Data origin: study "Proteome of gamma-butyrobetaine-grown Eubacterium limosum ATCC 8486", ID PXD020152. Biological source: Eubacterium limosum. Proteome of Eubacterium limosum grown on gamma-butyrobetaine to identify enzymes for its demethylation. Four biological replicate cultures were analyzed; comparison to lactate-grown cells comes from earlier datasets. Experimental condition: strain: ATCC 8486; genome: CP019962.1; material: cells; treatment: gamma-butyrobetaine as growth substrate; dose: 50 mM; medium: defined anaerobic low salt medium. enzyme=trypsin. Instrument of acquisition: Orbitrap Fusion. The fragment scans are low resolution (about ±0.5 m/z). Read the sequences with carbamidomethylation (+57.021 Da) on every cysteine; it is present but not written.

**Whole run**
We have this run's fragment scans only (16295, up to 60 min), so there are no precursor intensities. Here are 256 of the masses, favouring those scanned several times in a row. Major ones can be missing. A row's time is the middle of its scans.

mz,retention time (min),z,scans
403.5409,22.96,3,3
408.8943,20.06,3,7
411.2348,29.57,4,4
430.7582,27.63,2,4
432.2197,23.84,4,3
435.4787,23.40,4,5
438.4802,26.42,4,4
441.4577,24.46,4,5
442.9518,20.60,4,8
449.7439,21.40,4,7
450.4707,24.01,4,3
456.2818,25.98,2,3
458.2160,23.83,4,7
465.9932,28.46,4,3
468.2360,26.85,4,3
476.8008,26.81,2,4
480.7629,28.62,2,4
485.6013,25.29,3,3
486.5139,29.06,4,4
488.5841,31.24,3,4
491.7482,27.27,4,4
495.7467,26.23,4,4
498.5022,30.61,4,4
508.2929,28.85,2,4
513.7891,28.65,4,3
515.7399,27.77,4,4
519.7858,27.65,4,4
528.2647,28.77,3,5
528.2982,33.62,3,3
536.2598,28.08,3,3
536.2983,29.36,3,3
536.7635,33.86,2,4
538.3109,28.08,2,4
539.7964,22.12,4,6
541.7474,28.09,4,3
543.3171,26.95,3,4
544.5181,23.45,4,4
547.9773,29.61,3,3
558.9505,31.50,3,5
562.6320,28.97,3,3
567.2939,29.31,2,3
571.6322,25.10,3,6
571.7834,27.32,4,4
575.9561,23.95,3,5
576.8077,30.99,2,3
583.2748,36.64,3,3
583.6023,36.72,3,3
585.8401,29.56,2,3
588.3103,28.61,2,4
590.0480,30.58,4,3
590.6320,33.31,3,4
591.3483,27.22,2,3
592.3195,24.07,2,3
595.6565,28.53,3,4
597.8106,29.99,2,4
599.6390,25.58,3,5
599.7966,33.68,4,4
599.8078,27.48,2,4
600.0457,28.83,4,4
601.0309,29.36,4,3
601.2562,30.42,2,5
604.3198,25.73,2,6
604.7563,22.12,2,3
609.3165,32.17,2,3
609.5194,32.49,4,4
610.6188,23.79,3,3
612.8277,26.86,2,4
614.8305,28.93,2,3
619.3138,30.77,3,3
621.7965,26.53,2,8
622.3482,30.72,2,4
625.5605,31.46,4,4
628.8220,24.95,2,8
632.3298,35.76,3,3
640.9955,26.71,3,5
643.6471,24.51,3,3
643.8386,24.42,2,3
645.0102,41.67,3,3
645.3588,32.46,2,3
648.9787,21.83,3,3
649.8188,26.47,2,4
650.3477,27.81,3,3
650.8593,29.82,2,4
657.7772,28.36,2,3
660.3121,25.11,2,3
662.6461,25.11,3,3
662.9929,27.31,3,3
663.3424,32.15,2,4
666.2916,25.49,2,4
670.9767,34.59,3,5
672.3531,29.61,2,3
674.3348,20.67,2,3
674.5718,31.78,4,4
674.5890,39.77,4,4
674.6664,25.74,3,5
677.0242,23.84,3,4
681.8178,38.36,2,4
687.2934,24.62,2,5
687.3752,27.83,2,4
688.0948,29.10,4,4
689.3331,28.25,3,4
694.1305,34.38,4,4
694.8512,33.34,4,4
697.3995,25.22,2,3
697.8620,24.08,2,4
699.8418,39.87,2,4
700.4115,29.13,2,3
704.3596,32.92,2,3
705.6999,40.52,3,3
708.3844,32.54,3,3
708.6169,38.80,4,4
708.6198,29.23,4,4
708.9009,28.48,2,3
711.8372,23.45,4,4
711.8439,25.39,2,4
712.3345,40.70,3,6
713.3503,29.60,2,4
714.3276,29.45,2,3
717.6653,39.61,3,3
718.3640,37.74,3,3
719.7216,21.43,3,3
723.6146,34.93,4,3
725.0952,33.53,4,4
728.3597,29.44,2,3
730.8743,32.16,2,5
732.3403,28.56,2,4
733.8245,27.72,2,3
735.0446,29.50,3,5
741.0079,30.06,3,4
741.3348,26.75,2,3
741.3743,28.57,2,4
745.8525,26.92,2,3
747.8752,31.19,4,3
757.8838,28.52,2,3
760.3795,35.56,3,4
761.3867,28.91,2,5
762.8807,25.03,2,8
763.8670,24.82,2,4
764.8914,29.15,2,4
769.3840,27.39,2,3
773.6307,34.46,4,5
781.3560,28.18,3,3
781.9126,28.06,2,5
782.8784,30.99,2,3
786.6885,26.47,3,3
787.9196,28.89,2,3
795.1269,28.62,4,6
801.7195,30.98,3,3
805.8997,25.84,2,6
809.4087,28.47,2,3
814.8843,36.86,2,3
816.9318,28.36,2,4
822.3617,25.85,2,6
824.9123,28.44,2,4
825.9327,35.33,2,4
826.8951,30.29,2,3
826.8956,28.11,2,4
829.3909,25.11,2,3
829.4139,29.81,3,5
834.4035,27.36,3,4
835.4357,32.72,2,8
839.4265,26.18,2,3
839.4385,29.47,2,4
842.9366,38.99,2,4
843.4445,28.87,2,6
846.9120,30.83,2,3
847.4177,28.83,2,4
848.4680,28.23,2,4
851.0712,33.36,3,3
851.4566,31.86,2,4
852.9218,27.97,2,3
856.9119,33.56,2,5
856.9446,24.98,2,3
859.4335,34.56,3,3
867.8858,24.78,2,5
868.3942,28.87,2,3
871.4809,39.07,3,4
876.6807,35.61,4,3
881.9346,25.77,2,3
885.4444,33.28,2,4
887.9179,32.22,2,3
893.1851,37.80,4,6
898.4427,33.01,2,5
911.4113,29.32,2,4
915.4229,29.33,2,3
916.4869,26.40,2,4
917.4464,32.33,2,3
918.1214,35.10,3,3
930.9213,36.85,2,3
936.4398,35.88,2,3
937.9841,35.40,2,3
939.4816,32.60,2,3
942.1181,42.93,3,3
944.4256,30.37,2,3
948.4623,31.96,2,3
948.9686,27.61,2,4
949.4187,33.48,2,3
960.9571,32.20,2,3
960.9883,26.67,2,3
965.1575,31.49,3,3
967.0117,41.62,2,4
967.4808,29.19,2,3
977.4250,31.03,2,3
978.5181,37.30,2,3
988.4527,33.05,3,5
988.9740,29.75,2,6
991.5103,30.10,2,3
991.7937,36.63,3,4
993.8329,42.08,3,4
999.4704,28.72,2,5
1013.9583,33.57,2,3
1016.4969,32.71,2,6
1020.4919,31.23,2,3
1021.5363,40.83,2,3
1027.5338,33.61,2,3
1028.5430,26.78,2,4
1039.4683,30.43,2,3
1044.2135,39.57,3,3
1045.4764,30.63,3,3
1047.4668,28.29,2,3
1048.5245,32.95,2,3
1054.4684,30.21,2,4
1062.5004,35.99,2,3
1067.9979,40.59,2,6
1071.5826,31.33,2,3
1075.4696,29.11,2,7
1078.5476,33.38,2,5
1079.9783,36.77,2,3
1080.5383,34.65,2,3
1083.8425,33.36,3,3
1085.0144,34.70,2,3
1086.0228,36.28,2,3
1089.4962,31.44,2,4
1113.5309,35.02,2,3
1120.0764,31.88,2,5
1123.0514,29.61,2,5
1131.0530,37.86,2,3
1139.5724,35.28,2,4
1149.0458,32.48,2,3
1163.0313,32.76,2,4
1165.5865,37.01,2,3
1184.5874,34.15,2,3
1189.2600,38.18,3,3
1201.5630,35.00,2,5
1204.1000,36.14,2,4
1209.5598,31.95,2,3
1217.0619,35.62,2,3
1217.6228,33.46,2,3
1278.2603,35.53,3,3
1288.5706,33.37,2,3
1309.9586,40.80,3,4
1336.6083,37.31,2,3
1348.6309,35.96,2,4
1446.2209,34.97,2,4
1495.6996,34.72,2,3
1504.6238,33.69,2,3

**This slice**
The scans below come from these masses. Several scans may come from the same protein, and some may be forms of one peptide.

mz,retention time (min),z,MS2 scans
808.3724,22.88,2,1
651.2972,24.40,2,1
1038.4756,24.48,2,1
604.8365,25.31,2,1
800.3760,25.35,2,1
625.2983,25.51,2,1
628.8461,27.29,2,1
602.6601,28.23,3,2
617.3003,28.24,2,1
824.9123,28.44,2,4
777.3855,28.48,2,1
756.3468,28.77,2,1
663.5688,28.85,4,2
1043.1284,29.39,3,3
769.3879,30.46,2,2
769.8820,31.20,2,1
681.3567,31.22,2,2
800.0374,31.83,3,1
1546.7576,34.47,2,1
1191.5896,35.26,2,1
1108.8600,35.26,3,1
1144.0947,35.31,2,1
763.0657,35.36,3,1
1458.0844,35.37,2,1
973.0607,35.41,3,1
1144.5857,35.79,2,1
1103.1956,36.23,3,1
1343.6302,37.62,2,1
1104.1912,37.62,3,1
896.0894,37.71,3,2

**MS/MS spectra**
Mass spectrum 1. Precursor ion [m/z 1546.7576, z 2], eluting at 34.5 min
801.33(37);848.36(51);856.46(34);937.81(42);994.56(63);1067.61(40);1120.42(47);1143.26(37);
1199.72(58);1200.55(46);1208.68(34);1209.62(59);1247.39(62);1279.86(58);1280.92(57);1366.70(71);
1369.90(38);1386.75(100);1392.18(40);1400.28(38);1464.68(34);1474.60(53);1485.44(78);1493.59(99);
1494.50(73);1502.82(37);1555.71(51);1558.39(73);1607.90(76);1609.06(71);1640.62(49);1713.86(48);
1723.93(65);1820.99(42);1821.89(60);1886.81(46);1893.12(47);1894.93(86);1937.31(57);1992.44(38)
Annotated peaks: none
Peptide candidates: no peptide assigned

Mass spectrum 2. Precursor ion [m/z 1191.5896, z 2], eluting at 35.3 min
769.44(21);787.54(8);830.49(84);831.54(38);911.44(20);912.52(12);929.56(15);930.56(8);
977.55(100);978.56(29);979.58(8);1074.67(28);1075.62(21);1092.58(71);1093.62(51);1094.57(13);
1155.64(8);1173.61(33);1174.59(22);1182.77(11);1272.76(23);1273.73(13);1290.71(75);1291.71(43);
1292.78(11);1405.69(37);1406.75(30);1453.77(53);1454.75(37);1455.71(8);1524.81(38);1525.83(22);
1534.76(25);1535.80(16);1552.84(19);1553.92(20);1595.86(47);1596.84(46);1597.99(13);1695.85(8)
Annotated peaks: 830.49 [y7], 977.55 [y8 +F], 1290.71 [y11 +VVD], 1453.77 [y12 +Y], 1524.81 [y13 +A], 1595.86 [y14 +A], 787.54 [b8], 929.56 [b10 +AA], 1405.69 [b14], 1552.84 [b15 +F], 769.44 [b8-18], 911.44 [b10-18], 1534.76 [b15-18], 1092.58 [y9 or b11], 1173.61 [b12-18 or y10-18], 1272.76 [b13-18 or y11-18], 1182.77 [precursor-18^2], 831.54 [y7 13C], 912.52 [b10-18 13C], 930.56 [b10 13C], 978.56 [y8 13C], 1291.71 [y11 13C], 1406.75 [b14 13C], 1454.75 [y12 13C], 1525.83 [y13 13C], 1535.80 [b15-18 13C], 1553.92 [b15 13C], 1596.84 [y14 13C]
Peptide candidates:
* TALEDGTVAAYVVDFPNEETLK, probability 90%
Protein: D-3-phosphoglycerate dehydrogenase (B2M23_00270, A0AAC9W1P4)

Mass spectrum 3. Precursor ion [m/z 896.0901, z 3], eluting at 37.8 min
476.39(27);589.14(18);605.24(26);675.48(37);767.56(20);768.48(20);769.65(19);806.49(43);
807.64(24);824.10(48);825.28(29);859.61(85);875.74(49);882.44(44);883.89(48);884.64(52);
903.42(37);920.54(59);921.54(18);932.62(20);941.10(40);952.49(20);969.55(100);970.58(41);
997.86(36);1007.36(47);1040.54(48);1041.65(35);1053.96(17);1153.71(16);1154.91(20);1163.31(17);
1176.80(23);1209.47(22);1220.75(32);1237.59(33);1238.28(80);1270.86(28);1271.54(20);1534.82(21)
Annotated peaks: 476.39 [y4], 605.24 [y5 +E], 768.48 [y6 +Y], 882.44 [y7 +N], 969.55 [y8 +S], 1040.54 [y9 +A], 1153.71 [y10 +I], 883.89 [y16^2], 941.10 [y17^2 +N], 1163.31 [y21^2], 675.48 [b6], 806.49 [b7 +M], 920.54 [b8 +N], 767.56 [b14^2], 824.10 [b15^2 +I], 859.61 [b16^2 +A], 1270.86 [b23^2], 952.49 [y8-17], 1053.96 [y19-18^2], 903.42 [b17^2 or b8-17], 807.64 [b7 13C], 921.54 [b8 13C], 970.58 [y8 13C]
Peptide candidates:
* FTLEAIMNPDNASEIASNYEDITK, probability 90%
Protein: Peptide ABC transporter substrate-binding protein (B2M23_02600, A0AAC9QZ41)

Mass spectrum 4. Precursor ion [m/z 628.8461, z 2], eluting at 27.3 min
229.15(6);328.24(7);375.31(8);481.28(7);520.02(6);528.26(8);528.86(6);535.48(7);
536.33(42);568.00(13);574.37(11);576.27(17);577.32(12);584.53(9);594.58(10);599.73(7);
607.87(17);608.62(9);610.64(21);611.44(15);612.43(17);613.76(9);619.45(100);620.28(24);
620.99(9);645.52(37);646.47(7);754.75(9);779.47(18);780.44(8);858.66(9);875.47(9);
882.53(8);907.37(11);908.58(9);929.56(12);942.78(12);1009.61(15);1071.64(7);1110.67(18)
Annotated peaks: 375.31 [y3 +N(+0.98)LK], 574.37 [y5 +AQ], 645.52 [y6 +A], 858.66 [y8 +NV], 929.56 [y9 +A], 328.24 [b3 +VDI], 612.43 [b6 +ANV], 882.53 [b9 +AAQ], 1110.67 [b11 +N(+0.98)L], 619.45 [precursor-18^2], 646.47 [y6 13C]
Peptide candidates:
* VDIANVAAQN(+0.98)LK, probability 90%
Protein: Peptide ABC transporter substrate-binding protein (B2M23_02600, A0AAC9QZ41)

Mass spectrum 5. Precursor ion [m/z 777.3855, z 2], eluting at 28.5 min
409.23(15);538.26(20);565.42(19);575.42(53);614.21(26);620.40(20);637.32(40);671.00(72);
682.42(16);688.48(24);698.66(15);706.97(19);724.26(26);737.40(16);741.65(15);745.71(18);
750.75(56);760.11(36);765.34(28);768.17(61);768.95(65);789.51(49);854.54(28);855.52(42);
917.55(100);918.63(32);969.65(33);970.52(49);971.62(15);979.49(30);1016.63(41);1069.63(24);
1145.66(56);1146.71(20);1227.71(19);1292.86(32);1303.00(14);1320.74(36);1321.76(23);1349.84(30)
Annotated peaks: 575.42 [y5], 688.48 [y6 +L], 789.51 [y7 +T], 917.55 [y8 +Q], 1016.63 [y9 +V], 1145.66 [y10 +E], 1292.86 [y11 +F], 409.23 [b3 +M(+15.99)NF], 538.26 [b4 +E], 637.32 [b5 +V], 765.34 [b6 +Q], 979.49 [b8 +TL], 1320.74 [b11 +NNI], 620.40 [b5-17], 737.40 [a6], 768.17 [precursor-18^2], 918.63 [y8 13C], 1146.71 [y10 13C], 1321.76 [b11 13C]
Peptide candidates:
* M(+15.99)NFEVQTLNNISK, probability 99%
Protein: D-3-phosphoglycerate dehydrogenase (B2M23_00270, A0AAC9W1P4)

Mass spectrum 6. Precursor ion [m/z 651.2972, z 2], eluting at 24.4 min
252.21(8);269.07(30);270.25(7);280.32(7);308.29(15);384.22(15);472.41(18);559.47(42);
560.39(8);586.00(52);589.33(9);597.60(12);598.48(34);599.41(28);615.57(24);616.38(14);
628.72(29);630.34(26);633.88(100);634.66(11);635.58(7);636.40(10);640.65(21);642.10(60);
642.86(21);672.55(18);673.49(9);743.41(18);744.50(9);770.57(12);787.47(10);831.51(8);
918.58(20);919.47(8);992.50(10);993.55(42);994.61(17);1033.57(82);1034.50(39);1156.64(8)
Annotated peaks: 559.47 [y5], 280.32 [y5^2], 672.55 [y6 +I], 787.47 [y7 +D], 918.58 [y8 +M], 1033.57 [y9 +D], 586.00 [y10^2 +H], 269.07 [b2 +MH], 384.22 [b3 +D], 630.34 [b5 +MD], 743.41 [b6 +I], 770.57 [y7-17], 252.21 [b2-17], 642.10 [precursor-18^2], 560.39 [y5 13C], 673.49 [y6 13C], 744.50 [b6 13C], 919.47 [y8 13C], 1034.50 [y9 13C]
Peptide candidates:
* MHDMDIPESVK, probability 99%
Protein: D-3-phosphoglycerate dehydrogenase (B2M23_00270, A0AAC9W1P4)

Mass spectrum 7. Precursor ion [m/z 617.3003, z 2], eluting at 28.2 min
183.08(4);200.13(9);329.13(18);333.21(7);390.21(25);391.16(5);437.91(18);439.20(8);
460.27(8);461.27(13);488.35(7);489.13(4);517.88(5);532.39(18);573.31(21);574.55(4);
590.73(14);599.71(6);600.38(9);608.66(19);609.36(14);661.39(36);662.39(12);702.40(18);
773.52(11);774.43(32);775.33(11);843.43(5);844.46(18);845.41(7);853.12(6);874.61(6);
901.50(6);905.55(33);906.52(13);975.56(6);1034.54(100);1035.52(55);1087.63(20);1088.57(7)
Annotated peaks: 333.21 [y2 +WK], 390.21 [y3 +G], 461.27 [y4 +A], 532.39 [y5 +A], 661.39 [y6 +E], 774.43 [y7 +L], 905.55 [y8 +M], 1034.54 [y9 +E], 517.88 [y9^2], 200.13 [b2 +AQ], 329.13 [b3 +E], 460.27 [b4 +M], 573.31 [b5 +L], 702.40 [b6 +E], 773.52 [b7 +A], 844.46 [b8 +A], 901.50 [b9 +G], 1087.63 [b10 +W], 183.08 [b2-17], 608.66 [precursor-18^2], 391.16 [y3 13C], 662.39 [y6 13C], 775.33 [y7 13C], 845.41 [b8 13C], 906.52 [y8 13C], 1035.52 [y9 13C], 1088.57 [b10 13C]
Peptide candidates:
* AQEMLEAAGWK, probability 99%
Protein: Peptide ABC transporter substrate-binding protein (B2M23_02600, A0AAC9QZ41)

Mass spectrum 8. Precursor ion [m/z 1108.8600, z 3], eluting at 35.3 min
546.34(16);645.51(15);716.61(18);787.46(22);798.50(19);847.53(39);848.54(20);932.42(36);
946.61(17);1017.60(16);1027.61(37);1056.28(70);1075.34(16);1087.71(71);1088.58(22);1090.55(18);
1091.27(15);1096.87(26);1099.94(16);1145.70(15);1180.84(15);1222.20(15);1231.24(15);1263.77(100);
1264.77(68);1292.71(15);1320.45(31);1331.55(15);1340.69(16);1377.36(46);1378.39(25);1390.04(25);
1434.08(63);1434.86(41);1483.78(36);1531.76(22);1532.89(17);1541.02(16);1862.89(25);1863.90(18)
Annotated peaks: 546.34 [y4], 645.51 [y5 +V], 716.61 [y6 +A], 847.53 [y7 +M], 946.61 [y8 +V], 1017.60 [y9 +A], 1292.71 [y11 +N(+0.98)C], 932.42 [y16^2], 1090.55 [y20^2], 1320.45 [y24^2], 1434.08 [y26^2 +IN], 1483.78 [y27^2 +V], 1541.02 [y28^2 +N], 1027.61 [y28^3], 798.50 [b7], 1145.70 [b10 +PHL], 1340.69 [b25^2], 1390.04 [b26^2 +V], 848.54 [y7 13C]
Peptide candidates:
* M(+15.99)PNVINIPHLGASTPESEEN(+0.98)CAVMAVEELR, probability 98%
Protein: D-3-phosphoglycerate dehydrogenase (B2M23_00270, A0AAC9W1P4)

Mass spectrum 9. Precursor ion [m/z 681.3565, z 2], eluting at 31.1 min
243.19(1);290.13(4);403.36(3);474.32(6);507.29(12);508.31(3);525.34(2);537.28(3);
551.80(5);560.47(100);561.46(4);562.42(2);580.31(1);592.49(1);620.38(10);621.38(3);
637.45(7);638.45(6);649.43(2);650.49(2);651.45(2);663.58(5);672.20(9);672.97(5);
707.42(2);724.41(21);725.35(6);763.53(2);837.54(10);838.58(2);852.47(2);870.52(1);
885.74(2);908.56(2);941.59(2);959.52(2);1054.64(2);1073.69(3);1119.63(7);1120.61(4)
Annotated peaks: 290.13 [y2 +DR], 403.36 [y3 +I], 474.32 [y4 +A], 637.45 [y5 +Y], 724.41 [y6 +S], 837.54 [y7 +L], 1119.63 [y10 +PNA], 560.47 [y10^2], 243.19 [b2 +EL], 525.34 [b5 +PNA], 959.52 [b9], 507.29 [b5-18], 870.52 [b8-18], 941.59 [b9-18], 1054.64 [b10-18], 620.38 [b6-18 or y5-17], 672.20 [precursor-18^2], 838.58 [y7 13C], 1120.61 [y10 13C]
Peptide candidates:
* ELPNALSYAIDR, probability 99%
Protein: Peptide ABC transporter substrate-binding protein (B2M23_02600, A0AAC9QZ41)

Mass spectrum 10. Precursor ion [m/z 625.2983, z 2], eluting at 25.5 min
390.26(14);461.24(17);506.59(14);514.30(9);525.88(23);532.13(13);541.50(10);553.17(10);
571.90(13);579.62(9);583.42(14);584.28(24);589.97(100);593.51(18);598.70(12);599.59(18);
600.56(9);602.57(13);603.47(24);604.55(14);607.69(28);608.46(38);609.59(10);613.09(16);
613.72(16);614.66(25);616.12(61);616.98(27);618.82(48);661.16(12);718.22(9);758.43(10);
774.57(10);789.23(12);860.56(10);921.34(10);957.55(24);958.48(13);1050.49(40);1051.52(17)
Relative to scan 7, this peptide measures about 16.00 Da heavier. The peaks in common include that scan's y3, y4, y5, y6 and y7. Moved by the same mass: that scan's b6 to 718.22, b7 to 789.23, b8 to 860.56, y8 to 921.34, y9 to 1050.49.
Annotated peaks: 390.26 [y3 +GWK], 461.24 [y4 +A], 532.13 [y5 +A], 661.16 [y6 +E], 774.57 [y7 +L], 921.34 [y8 +M(+15.99)], 1050.49 [y9 +E], 525.88 [y9^2], 589.97 [y10^2 +Q], 718.22 [b6], 789.23 [b7 +A], 860.56 [b8 +A], 616.12 [precursor-18^2], 1051.52 [y9 13C]
Peptide candidates:
* AQEM(+15.99)LEAAGWK, probability 99%
Protein: Peptide ABC transporter substrate-binding protein (B2M23_02600, A0AAC9QZ41)

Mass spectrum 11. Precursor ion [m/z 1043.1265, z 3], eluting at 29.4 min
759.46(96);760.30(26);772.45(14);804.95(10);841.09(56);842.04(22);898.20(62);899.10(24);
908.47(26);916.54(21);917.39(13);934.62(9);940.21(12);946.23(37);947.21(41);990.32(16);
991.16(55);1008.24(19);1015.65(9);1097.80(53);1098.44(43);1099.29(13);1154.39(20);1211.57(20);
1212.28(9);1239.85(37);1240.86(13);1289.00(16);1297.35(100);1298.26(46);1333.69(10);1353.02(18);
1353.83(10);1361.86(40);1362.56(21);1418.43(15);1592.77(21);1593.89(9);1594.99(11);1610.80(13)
Annotated peaks: 772.45 [y6], 759.46 [y13^2], 841.09 [y14^2 +Y], 898.20 [y15^2 +N], 947.21 [y16^2 +V], 991.16 [y17^2 +S], 1097.80 [y19^2 +VN], 1154.39 [y20^2 +I], 1239.85 [y22^2 +GN], 1297.35 [y23^2 +N(+0.98)], 1361.86 [y24^2 +E], 1418.43 [y25^2 +L], 946.23 [y25^3], 1333.69 [b12], 1610.80 [b14 +NY], 916.54 [b8-18], 1592.77 [b14-18], 917.39 [b8-18 13C], 1593.89 [b14-18 13C]
Peptide candidates:
* EYLEN(+0.98)GNIVNSVNYPNCSMGVCNSVHR, probability 35%
* EYLENGN(+0.98)IVNSVNYPNCSMGVCNSVHR, probability 25%
* EYLENGNIVN(+0.98)SVNYPNCSMGVCNSVHR, probability 10%
Protein: D-3-phosphoglycerate dehydrogenase (B2M23_00270, A0AAC9W1P4), if the peptide is right

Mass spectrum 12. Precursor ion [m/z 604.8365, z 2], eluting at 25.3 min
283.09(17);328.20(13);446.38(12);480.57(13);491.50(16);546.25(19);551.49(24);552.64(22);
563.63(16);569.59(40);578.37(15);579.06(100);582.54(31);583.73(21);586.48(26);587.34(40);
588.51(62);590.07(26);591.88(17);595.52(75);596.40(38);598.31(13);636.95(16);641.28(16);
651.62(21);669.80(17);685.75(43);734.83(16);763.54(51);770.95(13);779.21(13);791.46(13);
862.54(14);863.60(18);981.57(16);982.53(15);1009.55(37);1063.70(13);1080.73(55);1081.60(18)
Annotated peaks: 480.57 [y4], 763.54 [y7 +GPE], 862.54 [y8 +V], 1009.55 [y9 +F], 1080.73 [y10 +A], 446.38 [b4], 1063.70 [y10-17], 595.52 [precursor-18^2], 1081.60 [y10 13C]
Peptide candidates:
* KAFVGPELYGK, probability 98%
Protein: D-3-phosphoglycerate dehydrogenase (B2M23_00270, A0AAC9W1P4)

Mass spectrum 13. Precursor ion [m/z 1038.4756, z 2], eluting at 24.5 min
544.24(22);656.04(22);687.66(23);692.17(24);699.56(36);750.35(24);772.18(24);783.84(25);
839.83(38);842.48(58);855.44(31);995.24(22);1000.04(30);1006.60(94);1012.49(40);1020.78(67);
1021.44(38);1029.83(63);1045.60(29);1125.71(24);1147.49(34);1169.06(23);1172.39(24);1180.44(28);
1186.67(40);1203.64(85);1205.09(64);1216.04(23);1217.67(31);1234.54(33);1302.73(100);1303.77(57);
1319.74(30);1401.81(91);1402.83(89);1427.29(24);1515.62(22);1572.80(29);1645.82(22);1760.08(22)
Annotated peaks: 842.48 [y9], 1203.64 [y12 +CNS], 1302.73 [y13 +V], 1401.81 [y14 +V], 1147.49 [b10], 1234.54 [b11 +S], 1645.82 [b16], 544.24 [b5-18], 855.44 [b8-18], 1029.83 [precursor-18^2], 1303.77 [y13 13C], 1402.83 [y14 13C]
Peptide candidates:
* CSEQGIVVCNSPGAN(+0.98)ANAVK, probability 50%
* CSEQGIVVCNSPGANAN(+0.98)AVK, probability 30%
Protein: D-3-phosphoglycerate dehydrogenase (B2M23_00270, A0AAC9W1P4)

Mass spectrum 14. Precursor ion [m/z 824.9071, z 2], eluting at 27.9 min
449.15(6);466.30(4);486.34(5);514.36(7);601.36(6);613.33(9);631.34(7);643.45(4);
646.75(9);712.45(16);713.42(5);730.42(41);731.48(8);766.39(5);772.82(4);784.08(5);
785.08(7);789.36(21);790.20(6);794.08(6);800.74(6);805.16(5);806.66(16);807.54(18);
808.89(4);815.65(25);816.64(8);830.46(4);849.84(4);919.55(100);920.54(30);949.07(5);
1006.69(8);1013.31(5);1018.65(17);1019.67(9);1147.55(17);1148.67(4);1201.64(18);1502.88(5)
Annotated peaks: 919.55 [y8], 1018.65 [y9 +V], 1147.55 [y10 +E], 631.34 [b6], 730.42 [b7 +V], 1502.88 [b14], 613.33 [b6-18], 712.45 [b7-18], 815.65 [precursor-18^2], 713.42 [b7-18 13C], 731.48 [b7 13C], 920.54 [y8 13C], 1019.67 [y9 13C], 1148.67 [y10 13C]
Peptide candidates:
* GTDEVEVPVNGEYIK, probability 90%
Protein: 4Fe-4S ferredoxin (B2M23_20100, A0AAC9QXS8)

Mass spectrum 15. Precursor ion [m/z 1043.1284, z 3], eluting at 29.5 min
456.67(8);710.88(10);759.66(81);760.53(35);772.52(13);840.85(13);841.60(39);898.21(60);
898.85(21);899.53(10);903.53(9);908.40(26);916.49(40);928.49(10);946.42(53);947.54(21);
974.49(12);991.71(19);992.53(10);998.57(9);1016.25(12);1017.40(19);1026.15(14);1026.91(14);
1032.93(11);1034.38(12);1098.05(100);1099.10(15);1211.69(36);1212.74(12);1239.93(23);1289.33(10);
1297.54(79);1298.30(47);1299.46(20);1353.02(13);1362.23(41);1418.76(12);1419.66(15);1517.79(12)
Annotated peaks: 772.52 [y6], 928.49 [y8 +GV], 710.88 [y12^2], 1517.79 [y13 +P], 759.66 [y13^2], 840.85 [y14^2 +Y], 898.21 [y15^2 +N(+0.98)], 1098.05 [y19^2], 1211.69 [y21^2 +NI], 1239.93 [y22^2 +G], 1297.54 [y23^2 +N], 908.40 [y24^3 +E], 916.49 [b8-17], 1026.15 [b18-18^2], 991.71 [y17^2 or b17^2]
Peptide candidates:
* EYLENGNIVNSVN(+0.98)YPNCSMGVCNSVHR, probability 60%
* EYLENGNIVN(+0.98)SVNYPNCSMGVCNSVHR, probability 15%
* EYLENGNIVNSVNYPN(+0.98)CSMGVCNSVHR, probability 5%
Protein: D-3-phosphoglycerate dehydrogenase (B2M23_00270, A0AAC9W1P4)

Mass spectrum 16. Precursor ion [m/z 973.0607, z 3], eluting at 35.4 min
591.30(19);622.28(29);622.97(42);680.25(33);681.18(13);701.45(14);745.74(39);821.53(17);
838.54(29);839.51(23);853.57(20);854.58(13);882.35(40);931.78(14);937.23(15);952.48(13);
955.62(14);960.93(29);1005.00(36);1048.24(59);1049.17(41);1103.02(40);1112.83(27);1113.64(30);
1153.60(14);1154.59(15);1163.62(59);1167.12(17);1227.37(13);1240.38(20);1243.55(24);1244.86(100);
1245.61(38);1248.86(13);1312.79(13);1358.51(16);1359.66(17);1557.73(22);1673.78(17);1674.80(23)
Annotated peaks: 1243.55 [y10], 622.28 [y10^2], 1358.51 [y11 +D], 680.25 [y11^2], 745.74 [y12^2 +M], 838.54 [y13^2 +W], 1048.24 [y18^2], 1112.83 [y19^2 +E], 1244.86 [y21^2 +YT], 591.30 [b5], 821.53 [b7 +TE], 1153.60 [b11], 1240.38 [b12 +S], 1557.73 [b14 +WM], 1359.66 [y11 13C]
Peptide candidates:
* GEQIYTESGGMSWMDPCFDMETSTR via the M+2 peak, probability 90%
Protein: TIGR00266 family protein (B2M23_05970, A0AAC9QSW6)

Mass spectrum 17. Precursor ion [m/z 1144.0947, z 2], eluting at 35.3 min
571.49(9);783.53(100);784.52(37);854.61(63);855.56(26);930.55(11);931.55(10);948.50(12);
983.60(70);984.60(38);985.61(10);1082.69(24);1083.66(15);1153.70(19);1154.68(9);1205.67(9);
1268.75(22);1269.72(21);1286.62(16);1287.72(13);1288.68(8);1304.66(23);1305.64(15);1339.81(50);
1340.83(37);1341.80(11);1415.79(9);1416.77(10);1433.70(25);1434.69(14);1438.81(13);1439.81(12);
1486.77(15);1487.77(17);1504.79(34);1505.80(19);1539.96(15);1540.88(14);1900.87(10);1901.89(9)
Annotated peaks: 571.49 [y5], 783.53 [y7 +PD], 854.61 [y8 +A], 983.60 [y9 +E], 1082.69 [y10 +V], 1153.70 [y11 +A], 1268.75 [y12 +D], 1339.81 [y13 +A], 1438.81 [y14 +V], 1539.96 [y15 +T], 948.50 [b8], 1205.67 [b11 +ADA], 1304.66 [b12 +V], 1433.70 [b13 +E], 1504.79 [b14 +A], 1900.87 [b18], 930.55 [b8-18], 1286.62 [b12-18], 1415.79 [b13-18], 1416.77 [b13-17], 1486.77 [b14-18], 1487.77 [b14-17], 784.52 [y7 13C], 855.56 [y8 13C], 984.60 [y9 13C], 1083.66 [y10 13C], 1154.68 [y11 13C], 1269.72 [y12 13C], 1305.64 [b12 13C], 1340.83 [y13 13C], 1434.69 [b13 13C], 1439.81 [y14 13C], 1505.80 [b14 13C], 1540.88 [y15 13C], 1901.89 [b18 13C]
Peptide candidates:
* LLDENYTVADAVEAPDAILVR, probability 99%
Protein: D-3-phosphoglycerate dehydrogenase (B2M23_00270, A0AAC9W1P4)

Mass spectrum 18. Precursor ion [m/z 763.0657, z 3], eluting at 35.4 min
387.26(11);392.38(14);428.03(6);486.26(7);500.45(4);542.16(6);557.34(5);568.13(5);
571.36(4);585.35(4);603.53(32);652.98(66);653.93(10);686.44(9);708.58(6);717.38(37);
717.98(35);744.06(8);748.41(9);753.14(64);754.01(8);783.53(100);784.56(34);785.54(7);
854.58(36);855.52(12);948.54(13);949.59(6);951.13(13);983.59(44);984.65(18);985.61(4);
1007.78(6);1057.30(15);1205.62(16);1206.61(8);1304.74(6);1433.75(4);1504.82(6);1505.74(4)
Same neutral mass as scan 17, in a different charge state and at about the same time. Shared peaks include scan 17's b11, b12, b13, b14, y5, y7, y8 and y9.
Annotated peaks: 387.26 [y3 +LVR], 500.45 [y4 +I], 571.36 [y5 +A], 686.44 [y6 +D], 783.53 [y7 +P], 392.38 [y7^2], 854.58 [y8 +A], 428.03 [y8^2], 983.59 [y9 +E], 542.16 [y10^2 +V], 585.35 [b5], 748.41 [b6 +Y], 948.54 [b8 +TV], 1205.62 [b11 +ADA], 603.53 [b11^2], 1304.74 [b12 +V], 652.98 [b12^2], 1433.75 [b13 +E], 717.38 [b13^2], 1504.82 [b14 +A], 753.14 [b14^2], 951.13 [b18^2], 1007.78 [b19^2 +L], 1057.30 [b20^2 +V], 708.58 [b13-18^2], 744.06 [b14-18^2], 557.34 [a5], 784.56 [y7 13C], 855.52 [y8 13C], 949.59 [b8 13C], 984.65 [y9 13C], 1206.61 [b11 13C], 1505.74 [b14 13C]
Peptide candidates:
* LLDENYTVADAVEAPDAILVR, probability 99%
Protein: D-3-phosphoglycerate dehydrogenase (B2M23_00270, A0AAC9W1P4)

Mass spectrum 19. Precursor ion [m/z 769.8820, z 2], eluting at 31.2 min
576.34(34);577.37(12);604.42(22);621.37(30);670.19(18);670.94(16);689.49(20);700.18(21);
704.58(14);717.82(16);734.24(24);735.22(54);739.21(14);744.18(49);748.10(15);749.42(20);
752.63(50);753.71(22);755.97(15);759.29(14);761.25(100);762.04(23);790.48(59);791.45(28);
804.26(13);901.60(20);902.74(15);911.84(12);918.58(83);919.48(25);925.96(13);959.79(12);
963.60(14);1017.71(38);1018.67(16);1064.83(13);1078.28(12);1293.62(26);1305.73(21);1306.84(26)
Annotated peaks: 576.34 [y5], 689.49 [y6 +L], 790.48 [y7 +T], 918.58 [y8 +Q], 1017.71 [y9 +V], 1293.62 [y11 +FE], 704.58 [y12^2 +N], 621.37 [b5], 749.42 [b6 +Q], 963.60 [b8 +TL], 1305.73 [b11 +N(+0.98)NI], 901.60 [y8-17], 604.42 [b5-17], 761.25 [precursor-18^2], 577.37 [y5 13C], 791.45 [y7 13C], 919.48 [y8 13C], 1018.67 [y9 13C]
Peptide candidates:
* MNFEVQTLN(+0.98)NISK, probability 70%
* MNFEVQTLNN(+0.98)ISK, probability 25%
Protein: D-3-phosphoglycerate dehydrogenase (B2M23_00270, A0AAC9W1P4)

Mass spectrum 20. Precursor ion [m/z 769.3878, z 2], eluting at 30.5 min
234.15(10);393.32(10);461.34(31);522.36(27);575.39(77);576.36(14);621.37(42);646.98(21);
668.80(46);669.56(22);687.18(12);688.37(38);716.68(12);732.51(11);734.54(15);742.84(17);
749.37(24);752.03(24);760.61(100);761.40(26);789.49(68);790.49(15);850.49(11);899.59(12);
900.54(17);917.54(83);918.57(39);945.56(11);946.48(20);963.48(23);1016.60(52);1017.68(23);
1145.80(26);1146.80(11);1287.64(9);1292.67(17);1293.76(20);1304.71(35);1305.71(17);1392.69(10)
Against scan 5, this peptide measures about 16.00 Da lighter. Recurring here: that scan's y5, y6, y7, y8, y9, y10 and y11. Moved by the same mass: scan 5's b3 to 393.32, b4 to 522.36, b5 to 621.37, b6 to 749.37, b8 to 963.48.
Annotated peaks: 234.15 [y2 +SK], 461.34 [y4 +NI], 575.39 [y5 +N], 688.37 [y6 +L], 789.49 [y7 +T], 917.54 [y8 +Q], 1016.60 [y9 +V], 1145.80 [y10 +E], 1292.67 [y11 +F], 646.98 [y11^2], 393.32 [b3 +MNF], 522.36 [b4 +E], 621.37 [b5 +V], 749.37 [b6 +Q], 850.49 [b7 +T], 963.48 [b8 +L], 1304.71 [b11 +NNI], 899.59 [y8-18], 900.54 [y8-17], 945.56 [b8-18], 946.48 [b8-17], 1287.64 [b11-17], 760.61 [precursor-18^2], 576.36 [y5 13C], 790.49 [y7 13C], 918.57 [y8 13C], 1017.68 [y9 13C], 1146.80 [y10 13C], 1305.71 [b11 13C]
Peptide candidates:
* MNFEVQTLNNISK, probability 99%
Protein: D-3-phosphoglycerate dehydrogenase (B2M23_00270, A0AAC9W1P4)

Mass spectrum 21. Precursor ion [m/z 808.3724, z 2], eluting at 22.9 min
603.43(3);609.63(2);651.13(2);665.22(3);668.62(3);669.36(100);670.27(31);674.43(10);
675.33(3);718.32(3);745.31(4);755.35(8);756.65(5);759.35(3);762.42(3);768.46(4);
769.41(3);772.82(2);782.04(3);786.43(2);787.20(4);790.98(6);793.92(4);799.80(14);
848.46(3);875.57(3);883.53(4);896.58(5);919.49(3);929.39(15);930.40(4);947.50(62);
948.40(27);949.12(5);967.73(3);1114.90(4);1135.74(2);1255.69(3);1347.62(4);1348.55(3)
Annotated peaks: 669.36 [y6], 768.46 [y7 +V], 896.58 [y8 +Q], 848.46 [b8], 947.50 [b9 +V], 1255.69 [b12 +PPN], 929.39 [b9-18], 919.49 [a9], 670.27 [y6 13C], 948.40 [b9 13C]
Peptide candidates:
* SGELDM(+15.99)AQVPPNDAR, probability 90%
Protein: Peptide ABC transporter substrate-binding protein (B2M23_02600, A0AAC9QZ41)

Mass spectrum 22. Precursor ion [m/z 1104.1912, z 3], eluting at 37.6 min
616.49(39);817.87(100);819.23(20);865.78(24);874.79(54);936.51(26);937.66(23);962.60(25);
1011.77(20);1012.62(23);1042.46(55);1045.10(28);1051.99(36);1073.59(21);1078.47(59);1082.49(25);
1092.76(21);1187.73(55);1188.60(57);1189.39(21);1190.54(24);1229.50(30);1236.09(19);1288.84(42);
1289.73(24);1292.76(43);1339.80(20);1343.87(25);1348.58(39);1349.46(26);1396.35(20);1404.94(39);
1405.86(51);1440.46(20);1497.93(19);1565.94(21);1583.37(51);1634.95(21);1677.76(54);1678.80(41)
Annotated peaks: 616.49 [y6], 1187.73 [y11], 1288.84 [y12 +T], 817.87 [y15^2 +PFT], 874.79 [y16^2 +N], 936.51 [b9], 1677.76 [b15], 1348.58 [b24^2], 1404.94 [b25^2 +I], 1440.46 [b26^2 +A], 1497.93 [b27^2 +D], 865.78 [y16-18^2], 1042.46 [y19^2 or y28^3], 1289.73 [y12 13C], 1678.80 [b15 13C]
Peptide candidates:
* DALEHLDAAYEN(+0.98)GYNPFTTGCQLIIADGLK, probability 50%
* DALEHLDAAYENGYNPFTTGCQ(+0.98)LIIADGLK, probability 20%
* DALEHLDAAYENGYN(+0.98)PFTTGCQLIIADGLK, probability 15%
Protein: 4Fe-4S ferredoxin (B2M23_20100, A0AAC9QXS8)

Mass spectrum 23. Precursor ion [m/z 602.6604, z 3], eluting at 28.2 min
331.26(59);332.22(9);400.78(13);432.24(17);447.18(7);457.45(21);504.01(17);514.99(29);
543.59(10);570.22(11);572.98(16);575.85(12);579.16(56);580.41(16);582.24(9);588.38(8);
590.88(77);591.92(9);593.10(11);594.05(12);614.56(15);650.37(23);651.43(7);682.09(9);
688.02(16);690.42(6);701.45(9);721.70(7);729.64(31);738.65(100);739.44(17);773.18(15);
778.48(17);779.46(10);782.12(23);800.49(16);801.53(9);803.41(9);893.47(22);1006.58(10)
Annotated peaks: 331.26 [y3 +SPK], 432.24 [y4 +T], 579.16 [y5 +F], 650.37 [y6 +A], 778.48 [y8 +GA], 447.18 [y9^2 +N], 588.38 [b5], 701.45 [b6 +I], 800.49 [b7 +V], 400.78 [b7^2], 457.45 [b8^2 +I], 651.43 [y6 13C], 779.46 [y8 13C], 801.53 [b7 13C]
Peptide candidates:
* KTETQIVINGAAFTSPK via the M+1 peak, probability 90%
Protein: Vitamin B12 dependent methionine synthase, activation domain (B2M23_10420, A0AAC9QUI6)

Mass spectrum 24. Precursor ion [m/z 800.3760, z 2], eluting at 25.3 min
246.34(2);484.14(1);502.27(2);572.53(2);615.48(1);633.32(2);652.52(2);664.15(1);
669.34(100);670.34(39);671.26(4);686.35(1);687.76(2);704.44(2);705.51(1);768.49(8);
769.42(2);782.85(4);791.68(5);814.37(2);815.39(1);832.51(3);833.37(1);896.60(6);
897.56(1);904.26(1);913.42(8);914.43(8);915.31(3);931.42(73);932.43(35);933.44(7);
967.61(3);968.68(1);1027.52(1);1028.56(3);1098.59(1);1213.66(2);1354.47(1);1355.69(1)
Relative to scan 21, this peptide measures about 15.99 Da lighter. The peaks in common include scan 21's y6, y7 and y8. Moved by the same mass: scan 21's b8 to 832.51, b9 to 931.42.
Annotated peaks: 669.34 [y6], 768.49 [y7 +V], 896.60 [y8 +Q], 967.61 [y9 +A], 1213.66 [y11 +DM], 832.51 [b8], 931.42 [b9 +V], 1028.56 [b10 +P], 913.42 [b9-18], 791.68 [precursor-18^2], 670.34 [y6 13C], 769.42 [y7 13C], 833.37 [b8 13C], 897.56 [y8 13C], 932.43 [b9 13C], 968.68 [y9 13C]
Peptide candidates:
* SGELDMAQVPPNDAR, probability 99%
Protein: Peptide ABC transporter substrate-binding protein (B2M23_02600, A0AAC9QZ41)

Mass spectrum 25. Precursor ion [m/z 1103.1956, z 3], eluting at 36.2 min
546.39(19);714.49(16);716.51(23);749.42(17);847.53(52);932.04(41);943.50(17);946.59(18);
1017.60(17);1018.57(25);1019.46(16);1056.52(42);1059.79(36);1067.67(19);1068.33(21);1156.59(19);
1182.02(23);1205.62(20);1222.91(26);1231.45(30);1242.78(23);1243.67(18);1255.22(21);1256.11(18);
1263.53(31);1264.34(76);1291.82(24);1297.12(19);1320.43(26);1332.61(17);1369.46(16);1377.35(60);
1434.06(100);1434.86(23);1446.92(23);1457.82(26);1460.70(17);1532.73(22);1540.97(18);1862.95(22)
Relative to scan 8, this peptide measures about 16.99 Da lighter. Recurring here: scan 8's y4, y6, y7, y8, y9, y16^2, y24^2 and y26^2. Moved by the same mass, divided by the ion's charge: that scan's b25^2 to 1332.61.
Annotated peaks: 546.39 [y4], 716.51 [y6 +AV], 847.53 [y7 +M], 946.59 [y8 +V], 1017.60 [y9 +A], 1291.82 [y11 +NC], 1862.95 [y16], 932.04 [y16^2], 1263.53 [y23^2], 1320.43 [y24^2 +I], 1377.35 [y25^2 +N], 1434.06 [y26^2 +I], 1059.79 [y29^3 +PNV], 1182.02 [b22^2], 1231.45 [b23^2 +V], 1332.61 [b25^2 +MA], 1532.73 [y13-17]
Peptide candidates:
* MPNVINIPHLGASTPESEENCAVMAVEELR, probability 90%
Protein: D-3-phosphoglycerate dehydrogenase (B2M23_00270, A0AAC9W1P4)

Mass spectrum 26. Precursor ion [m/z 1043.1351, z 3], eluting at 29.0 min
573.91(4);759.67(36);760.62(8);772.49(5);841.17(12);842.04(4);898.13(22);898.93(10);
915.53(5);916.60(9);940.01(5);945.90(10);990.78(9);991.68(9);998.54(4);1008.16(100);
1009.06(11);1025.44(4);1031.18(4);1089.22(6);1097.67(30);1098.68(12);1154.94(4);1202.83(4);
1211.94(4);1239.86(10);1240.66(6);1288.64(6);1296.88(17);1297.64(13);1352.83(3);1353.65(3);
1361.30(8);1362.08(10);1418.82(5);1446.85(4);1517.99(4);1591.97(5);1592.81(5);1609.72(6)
Annotated peaks: 772.49 [y6], 759.67 [y13^2], 841.17 [y14^2 +Y], 898.13 [y15^2 +N], 1097.67 [y19^2], 1239.86 [y22^2 +GNI], 1296.88 [y23^2 +N], 1361.30 [y24^2 +E], 945.90 [y25^3 +L], 1446.85 [b13], 1609.72 [b14 +Y], 915.53 [b8-18], 916.60 [b8-17], 1025.44 [b18-18^2], 990.78 [y17^2 or b17^2]
Peptide candidates:
* EYLENGNIVNSVNYPNCSMGVCNSVHR via the M+1 peak, probability 90%
Protein: D-3-phosphoglycerate dehydrogenase (B2M23_00270, A0AAC9W1P4)

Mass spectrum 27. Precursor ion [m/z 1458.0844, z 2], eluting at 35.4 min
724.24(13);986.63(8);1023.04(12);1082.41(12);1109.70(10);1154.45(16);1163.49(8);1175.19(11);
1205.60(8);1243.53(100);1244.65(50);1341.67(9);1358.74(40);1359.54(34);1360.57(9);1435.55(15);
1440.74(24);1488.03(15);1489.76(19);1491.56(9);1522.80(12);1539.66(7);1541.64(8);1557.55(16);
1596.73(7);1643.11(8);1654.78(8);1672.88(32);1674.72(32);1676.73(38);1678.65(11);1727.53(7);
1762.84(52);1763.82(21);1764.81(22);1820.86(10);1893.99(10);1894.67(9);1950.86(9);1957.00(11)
Annotated peaks: 724.24 [y6], 986.63 [y8 +FD], 1243.53 [y10 +PC], 1358.74 [y11 +D], 1489.76 [y12 +M], 1762.84 [y14 +SW], 1893.99 [y15 +M], 1950.86 [y16 +G], 1557.55 [b14], 1672.88 [b15 +D], 1341.67 [y11-17], 1539.66 [b14-18], 1654.78 [b15-18], 1244.65 [y10 13C], 1359.54 [y11 13C], 1763.82 [y14 13C]
Peptide candidates:
* GEQIYTESGGMSWMDPCFDMETSTR, probability 90%
Protein: TIGR00266 family protein (B2M23_05970, A0AAC9QSW6)

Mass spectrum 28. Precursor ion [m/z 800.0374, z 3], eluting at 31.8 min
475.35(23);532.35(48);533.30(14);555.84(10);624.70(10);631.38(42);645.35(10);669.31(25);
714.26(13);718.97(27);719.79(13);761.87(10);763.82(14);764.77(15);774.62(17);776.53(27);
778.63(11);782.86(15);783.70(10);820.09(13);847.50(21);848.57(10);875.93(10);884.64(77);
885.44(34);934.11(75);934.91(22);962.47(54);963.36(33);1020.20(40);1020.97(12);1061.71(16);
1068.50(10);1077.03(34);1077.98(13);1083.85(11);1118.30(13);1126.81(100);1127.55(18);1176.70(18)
Annotated peaks: 475.35 [y4], 532.35 [y5 +G], 631.38 [y6 +V], 847.50 [y8 +SE], 962.47 [y9 +D], 1061.71 [y10 +V], 1176.70 [y11 +D], 645.35 [y12^2 +I], 714.26 [b6], 669.31 [b11^2], 718.97 [b12^2 +V], 776.53 [b13^2 +D], 820.09 [b14^2 +S], 884.64 [b15^2 +E], 934.11 [b16^2 +V], 1020.20 [b18^2 +GD], 1077.03 [b19^2 +N], 1126.81 [b20^2 +V], 533.30 [y5 13C], 848.57 [y8 13C], 963.36 [y9 13C]
Peptide candidates:
* NRGEWAYTMIDVDSEVGDNVK, probability 99%
Protein: D-3-phosphoglycerate dehydrogenase (B2M23_00270, A0AAC9W1P4)

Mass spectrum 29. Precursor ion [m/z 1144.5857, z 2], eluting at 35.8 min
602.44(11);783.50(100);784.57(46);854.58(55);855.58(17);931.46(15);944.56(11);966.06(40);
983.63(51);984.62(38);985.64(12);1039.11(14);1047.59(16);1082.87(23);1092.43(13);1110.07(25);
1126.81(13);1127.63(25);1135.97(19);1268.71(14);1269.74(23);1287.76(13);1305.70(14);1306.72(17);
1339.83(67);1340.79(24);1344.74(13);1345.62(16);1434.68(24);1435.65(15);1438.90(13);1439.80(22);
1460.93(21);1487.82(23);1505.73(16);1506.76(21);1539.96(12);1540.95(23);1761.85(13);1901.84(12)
Against scan 18, the neutral mass is about 0.98 Da heavier. The peaks in common include that scan's y7, y8 and y9.
Annotated peaks: 783.50 [y7], 854.58 [y8 +A], 983.63 [y9 +E], 1082.87 [y10 +V], 1268.71 [y12 +DA], 1339.83 [y13 +A], 1438.90 [y14 +V], 1539.96 [y15 +T], 1305.70 [b12], 1434.68 [b13 +E], 1505.73 [b14 +A], 1901.84 [b18], 931.46 [b8-18], 1287.76 [b12-18], 1487.82 [b14-18], 1135.97 [precursor-18^2], 784.57 [y7 13C], 855.58 [y8 13C], 984.62 [y9 13C], 1340.79 [y13 13C], 1435.65 [b13 13C]
Peptide candidates:
* LLDEN(+0.98)YTVADAVEAPDAILVR, probability 85%
Protein: D-3-phosphoglycerate dehydrogenase (B2M23_00270, A0AAC9W1P4)

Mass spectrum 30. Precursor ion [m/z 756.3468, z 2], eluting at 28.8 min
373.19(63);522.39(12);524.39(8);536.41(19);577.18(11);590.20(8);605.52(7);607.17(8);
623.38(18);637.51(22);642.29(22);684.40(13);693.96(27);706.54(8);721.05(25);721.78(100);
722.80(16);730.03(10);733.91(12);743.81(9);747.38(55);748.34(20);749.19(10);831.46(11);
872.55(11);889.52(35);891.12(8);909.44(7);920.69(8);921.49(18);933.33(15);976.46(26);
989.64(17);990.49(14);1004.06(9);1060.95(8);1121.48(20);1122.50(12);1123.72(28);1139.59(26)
Annotated peaks: 373.19 [y3 +PEK], 536.41 [y4 +Y], 623.38 [y5 +S], 921.49 [y8 +NAI], 1123.72 [y10 +AM], 642.29 [y11^2 +C], 889.52 [b8], 976.46 [b9 +S], 1139.59 [b10 +Y], 605.52 [y5-18], 872.55 [b8-17], 1121.48 [b10-18], 747.38 [precursor-18^2]
Peptide candidates:
* DICAMNAISYPEK, probability 99%
Protein: 4Fe-4S ferredoxin (B2M23_20100, A0AAC9QXS8)

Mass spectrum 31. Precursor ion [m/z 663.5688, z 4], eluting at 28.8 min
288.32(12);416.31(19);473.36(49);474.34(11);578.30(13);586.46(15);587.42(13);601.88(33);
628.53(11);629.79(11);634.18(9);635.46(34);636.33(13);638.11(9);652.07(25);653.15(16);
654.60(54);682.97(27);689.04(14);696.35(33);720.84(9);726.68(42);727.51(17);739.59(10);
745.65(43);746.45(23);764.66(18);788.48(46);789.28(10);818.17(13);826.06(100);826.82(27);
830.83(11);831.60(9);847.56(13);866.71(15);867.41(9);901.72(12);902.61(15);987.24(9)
Annotated peaks: none
Peptide candidates: none found

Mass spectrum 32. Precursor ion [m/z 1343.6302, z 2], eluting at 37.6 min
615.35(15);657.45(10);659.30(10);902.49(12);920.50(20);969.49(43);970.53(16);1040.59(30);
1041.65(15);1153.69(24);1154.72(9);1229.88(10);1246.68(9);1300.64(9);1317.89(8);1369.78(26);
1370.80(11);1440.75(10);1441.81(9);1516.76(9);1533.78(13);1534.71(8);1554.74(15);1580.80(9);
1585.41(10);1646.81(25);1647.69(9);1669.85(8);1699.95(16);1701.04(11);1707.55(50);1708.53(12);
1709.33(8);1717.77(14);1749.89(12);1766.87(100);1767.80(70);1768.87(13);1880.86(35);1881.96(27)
The same neutral mass as scan 3, at another charge and at about the same time. Recurring here: that scan's b8, y8, y9 and y10.
Annotated peaks: 969.49 [y8], 1040.59 [y9 +A], 1153.69 [y10 +I], 1369.78 [y12 +SE], 1440.75 [y13 +A], 1554.74 [y14 +N], 1669.85 [y15 +D], 1766.87 [y16 +P], 1880.86 [y17 +N], 920.50 [b8], 1246.68 [b11 +PDN], 1533.78 [b14 +ASE], 1646.81 [b15 +I], 1717.77 [b16 +A], 1749.89 [y16-17], 657.45 [b6-18], 902.49 [b8-18], 1300.64 [b12-17], 1516.76 [b14-17], 970.53 [y8 13C], 1041.65 [y9 13C], 1154.72 [y10 13C], 1370.80 [y12 13C], 1441.81 [y13 13C], 1534.71 [b14 13C], 1647.69 [b15 13C], 1767.80 [y16 13C], 1881.96 [y17 13C]
Peptide candidates:
* FTLEAIMNPDNASEIASNYEDITK, probability 90%
Protein: Peptide ABC transporter substrate-binding protein (B2M23_02600, A0AAC9QZ41)

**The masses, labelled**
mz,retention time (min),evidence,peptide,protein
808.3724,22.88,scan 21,SGELDM(+15.99)AQVPPNDAR,Peptide ABC transporter substrate-binding protein (A0AAC9QZ41)
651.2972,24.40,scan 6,MHDMDIPESVK,D-3-phosphoglycerate dehydrogenase (A0AAC9W1P4)
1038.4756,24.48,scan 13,CSEQGIVVCNSPGAN(+0.98)ANAVK (site uncertain),D-3-phosphoglycerate dehydrogenase (A0AAC9W1P4)
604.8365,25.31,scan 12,KAFVGPELYGK,D-3-phosphoglycerate dehydrogenase (A0AAC9W1P4)
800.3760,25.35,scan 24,SGELDMAQVPPNDAR,Peptide ABC transporter substrate-binding protein (A0AAC9QZ41)
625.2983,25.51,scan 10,AQEM(+15.99)LEAAGWK,Peptide ABC transporter substrate-binding protein (A0AAC9QZ41)
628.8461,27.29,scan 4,VDIANVAAQN(+0.98)LK,Peptide ABC transporter substrate-binding protein (A0AAC9QZ41)
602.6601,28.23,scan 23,KTETQIVINGAAFTSPK via the M+1 peak,"Vitamin B12 dependent methionine synthase, activation domain (A0AAC9QUI6)"
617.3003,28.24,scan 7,AQEMLEAAGWK,Peptide ABC transporter substrate-binding protein (A0AAC9QZ41)
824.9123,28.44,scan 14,GTDEVEVPVNGEYIK,4Fe-4S ferredoxin (A0AAC9QXS8)
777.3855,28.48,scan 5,M(+15.99)NFEVQTLNNISK,D-3-phosphoglycerate dehydrogenase (A0AAC9W1P4)
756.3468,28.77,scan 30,DICAMNAISYPEK,4Fe-4S ferredoxin (A0AAC9QXS8)
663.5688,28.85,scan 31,unassigned,-
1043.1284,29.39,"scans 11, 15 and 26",EYLENGNIVNSVNYPNCSMGVCNSVHR via the M+1 peak,D-3-phosphoglycerate dehydrogenase (A0AAC9W1P4)
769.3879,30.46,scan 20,MNFEVQTLNNISK,D-3-phosphoglycerate dehydrogenase (A0AAC9W1P4)
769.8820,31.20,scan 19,MNFEVQTLN(+0.98)NISK (site uncertain),D-3-phosphoglycerate dehydrogenase (A0AAC9W1P4)
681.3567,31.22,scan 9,ELPNALSYAIDR,Peptide ABC transporter substrate-binding protein (A0AAC9QZ41)
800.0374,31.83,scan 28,NRGEWAYTMIDVDSEVGDNVK,D-3-phosphoglycerate dehydrogenase (A0AAC9W1P4)
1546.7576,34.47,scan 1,unassigned,-
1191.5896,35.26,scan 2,TALEDGTVAAYVVDFPNEETLK,D-3-phosphoglycerate dehydrogenase (A0AAC9W1P4)
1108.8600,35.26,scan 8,M(+15.99)PNVINIPHLGASTPESEEN(+0.98)CAVMAVEELR,D-3-phosphoglycerate dehydrogenase (A0AAC9W1P4)
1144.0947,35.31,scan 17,LLDENYTVADAVEAPDAILVR,D-3-phosphoglycerate dehydrogenase (A0AAC9W1P4)
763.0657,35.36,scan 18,LLDENYTVADAVEAPDAILVR,D-3-phosphoglycerate dehydrogenase (A0AAC9W1P4)
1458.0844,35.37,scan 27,GEQIYTESGGMSWMDPCFDMETSTR,TIGR00266 family protein (A0AAC9QSW6)
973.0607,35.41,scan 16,GEQIYTESGGMSWMDPCFDMETSTR via the M+2 peak,TIGR00266 family protein (A0AAC9QSW6)
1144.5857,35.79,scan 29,LLDEN(+0.98)YTVADAVEAPDAILVR,D-3-phosphoglycerate dehydrogenase (A0AAC9W1P4)
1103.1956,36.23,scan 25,MPNVINIPHLGASTPESEENCAVMAVEELR,D-3-phosphoglycerate dehydrogenase (A0AAC9W1P4)
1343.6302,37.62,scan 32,FTLEAIMNPDNASEIASNYEDITK,Peptide ABC transporter substrate-binding protein (A0AAC9QZ41)
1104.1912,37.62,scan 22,DALEHLDAAYEN(+0.98)GYNPFTTGCQLIIADGLK (site uncertain),4Fe-4S ferredoxin (A0AAC9QXS8)
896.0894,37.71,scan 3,FTLEAIMNPDNASEIASNYEDITK,Peptide ABC transporter substrate-binding protein (A0AAC9QZ41)

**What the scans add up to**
- Scans 2, 5, 6, 8, 12, 13, 15, 17, 18, 19, 20, 25, 26, 28 and 29: 9 peptides of D-3-phosphoglycerate dehydrogenase (B2M23_00270, A0AAC9W1P4). These scans cover residues 1-13, 18-38, 42-52, 69-88, 128-138, 242-320 and 353-373 of its 389 residues. Scan 11 may belong here too.
- Scans 3, 4, 7, 9, 10, 21, 24 and 32: 5 peptides of Peptide ABC transporter substrate-binding protein (B2M23_02600, A0AAC9QZ41). These scans cover residues 113-136, 236-250, 285-296, 335-345 and 373-384 of its 515 residues.
- Scans 14, 22 and 30: 3 peptides of 4Fe-4S ferredoxin (B2M23_20100, A0AAC9QXS8). These scans cover residues 92-136 and 205-217 of its 375 residues.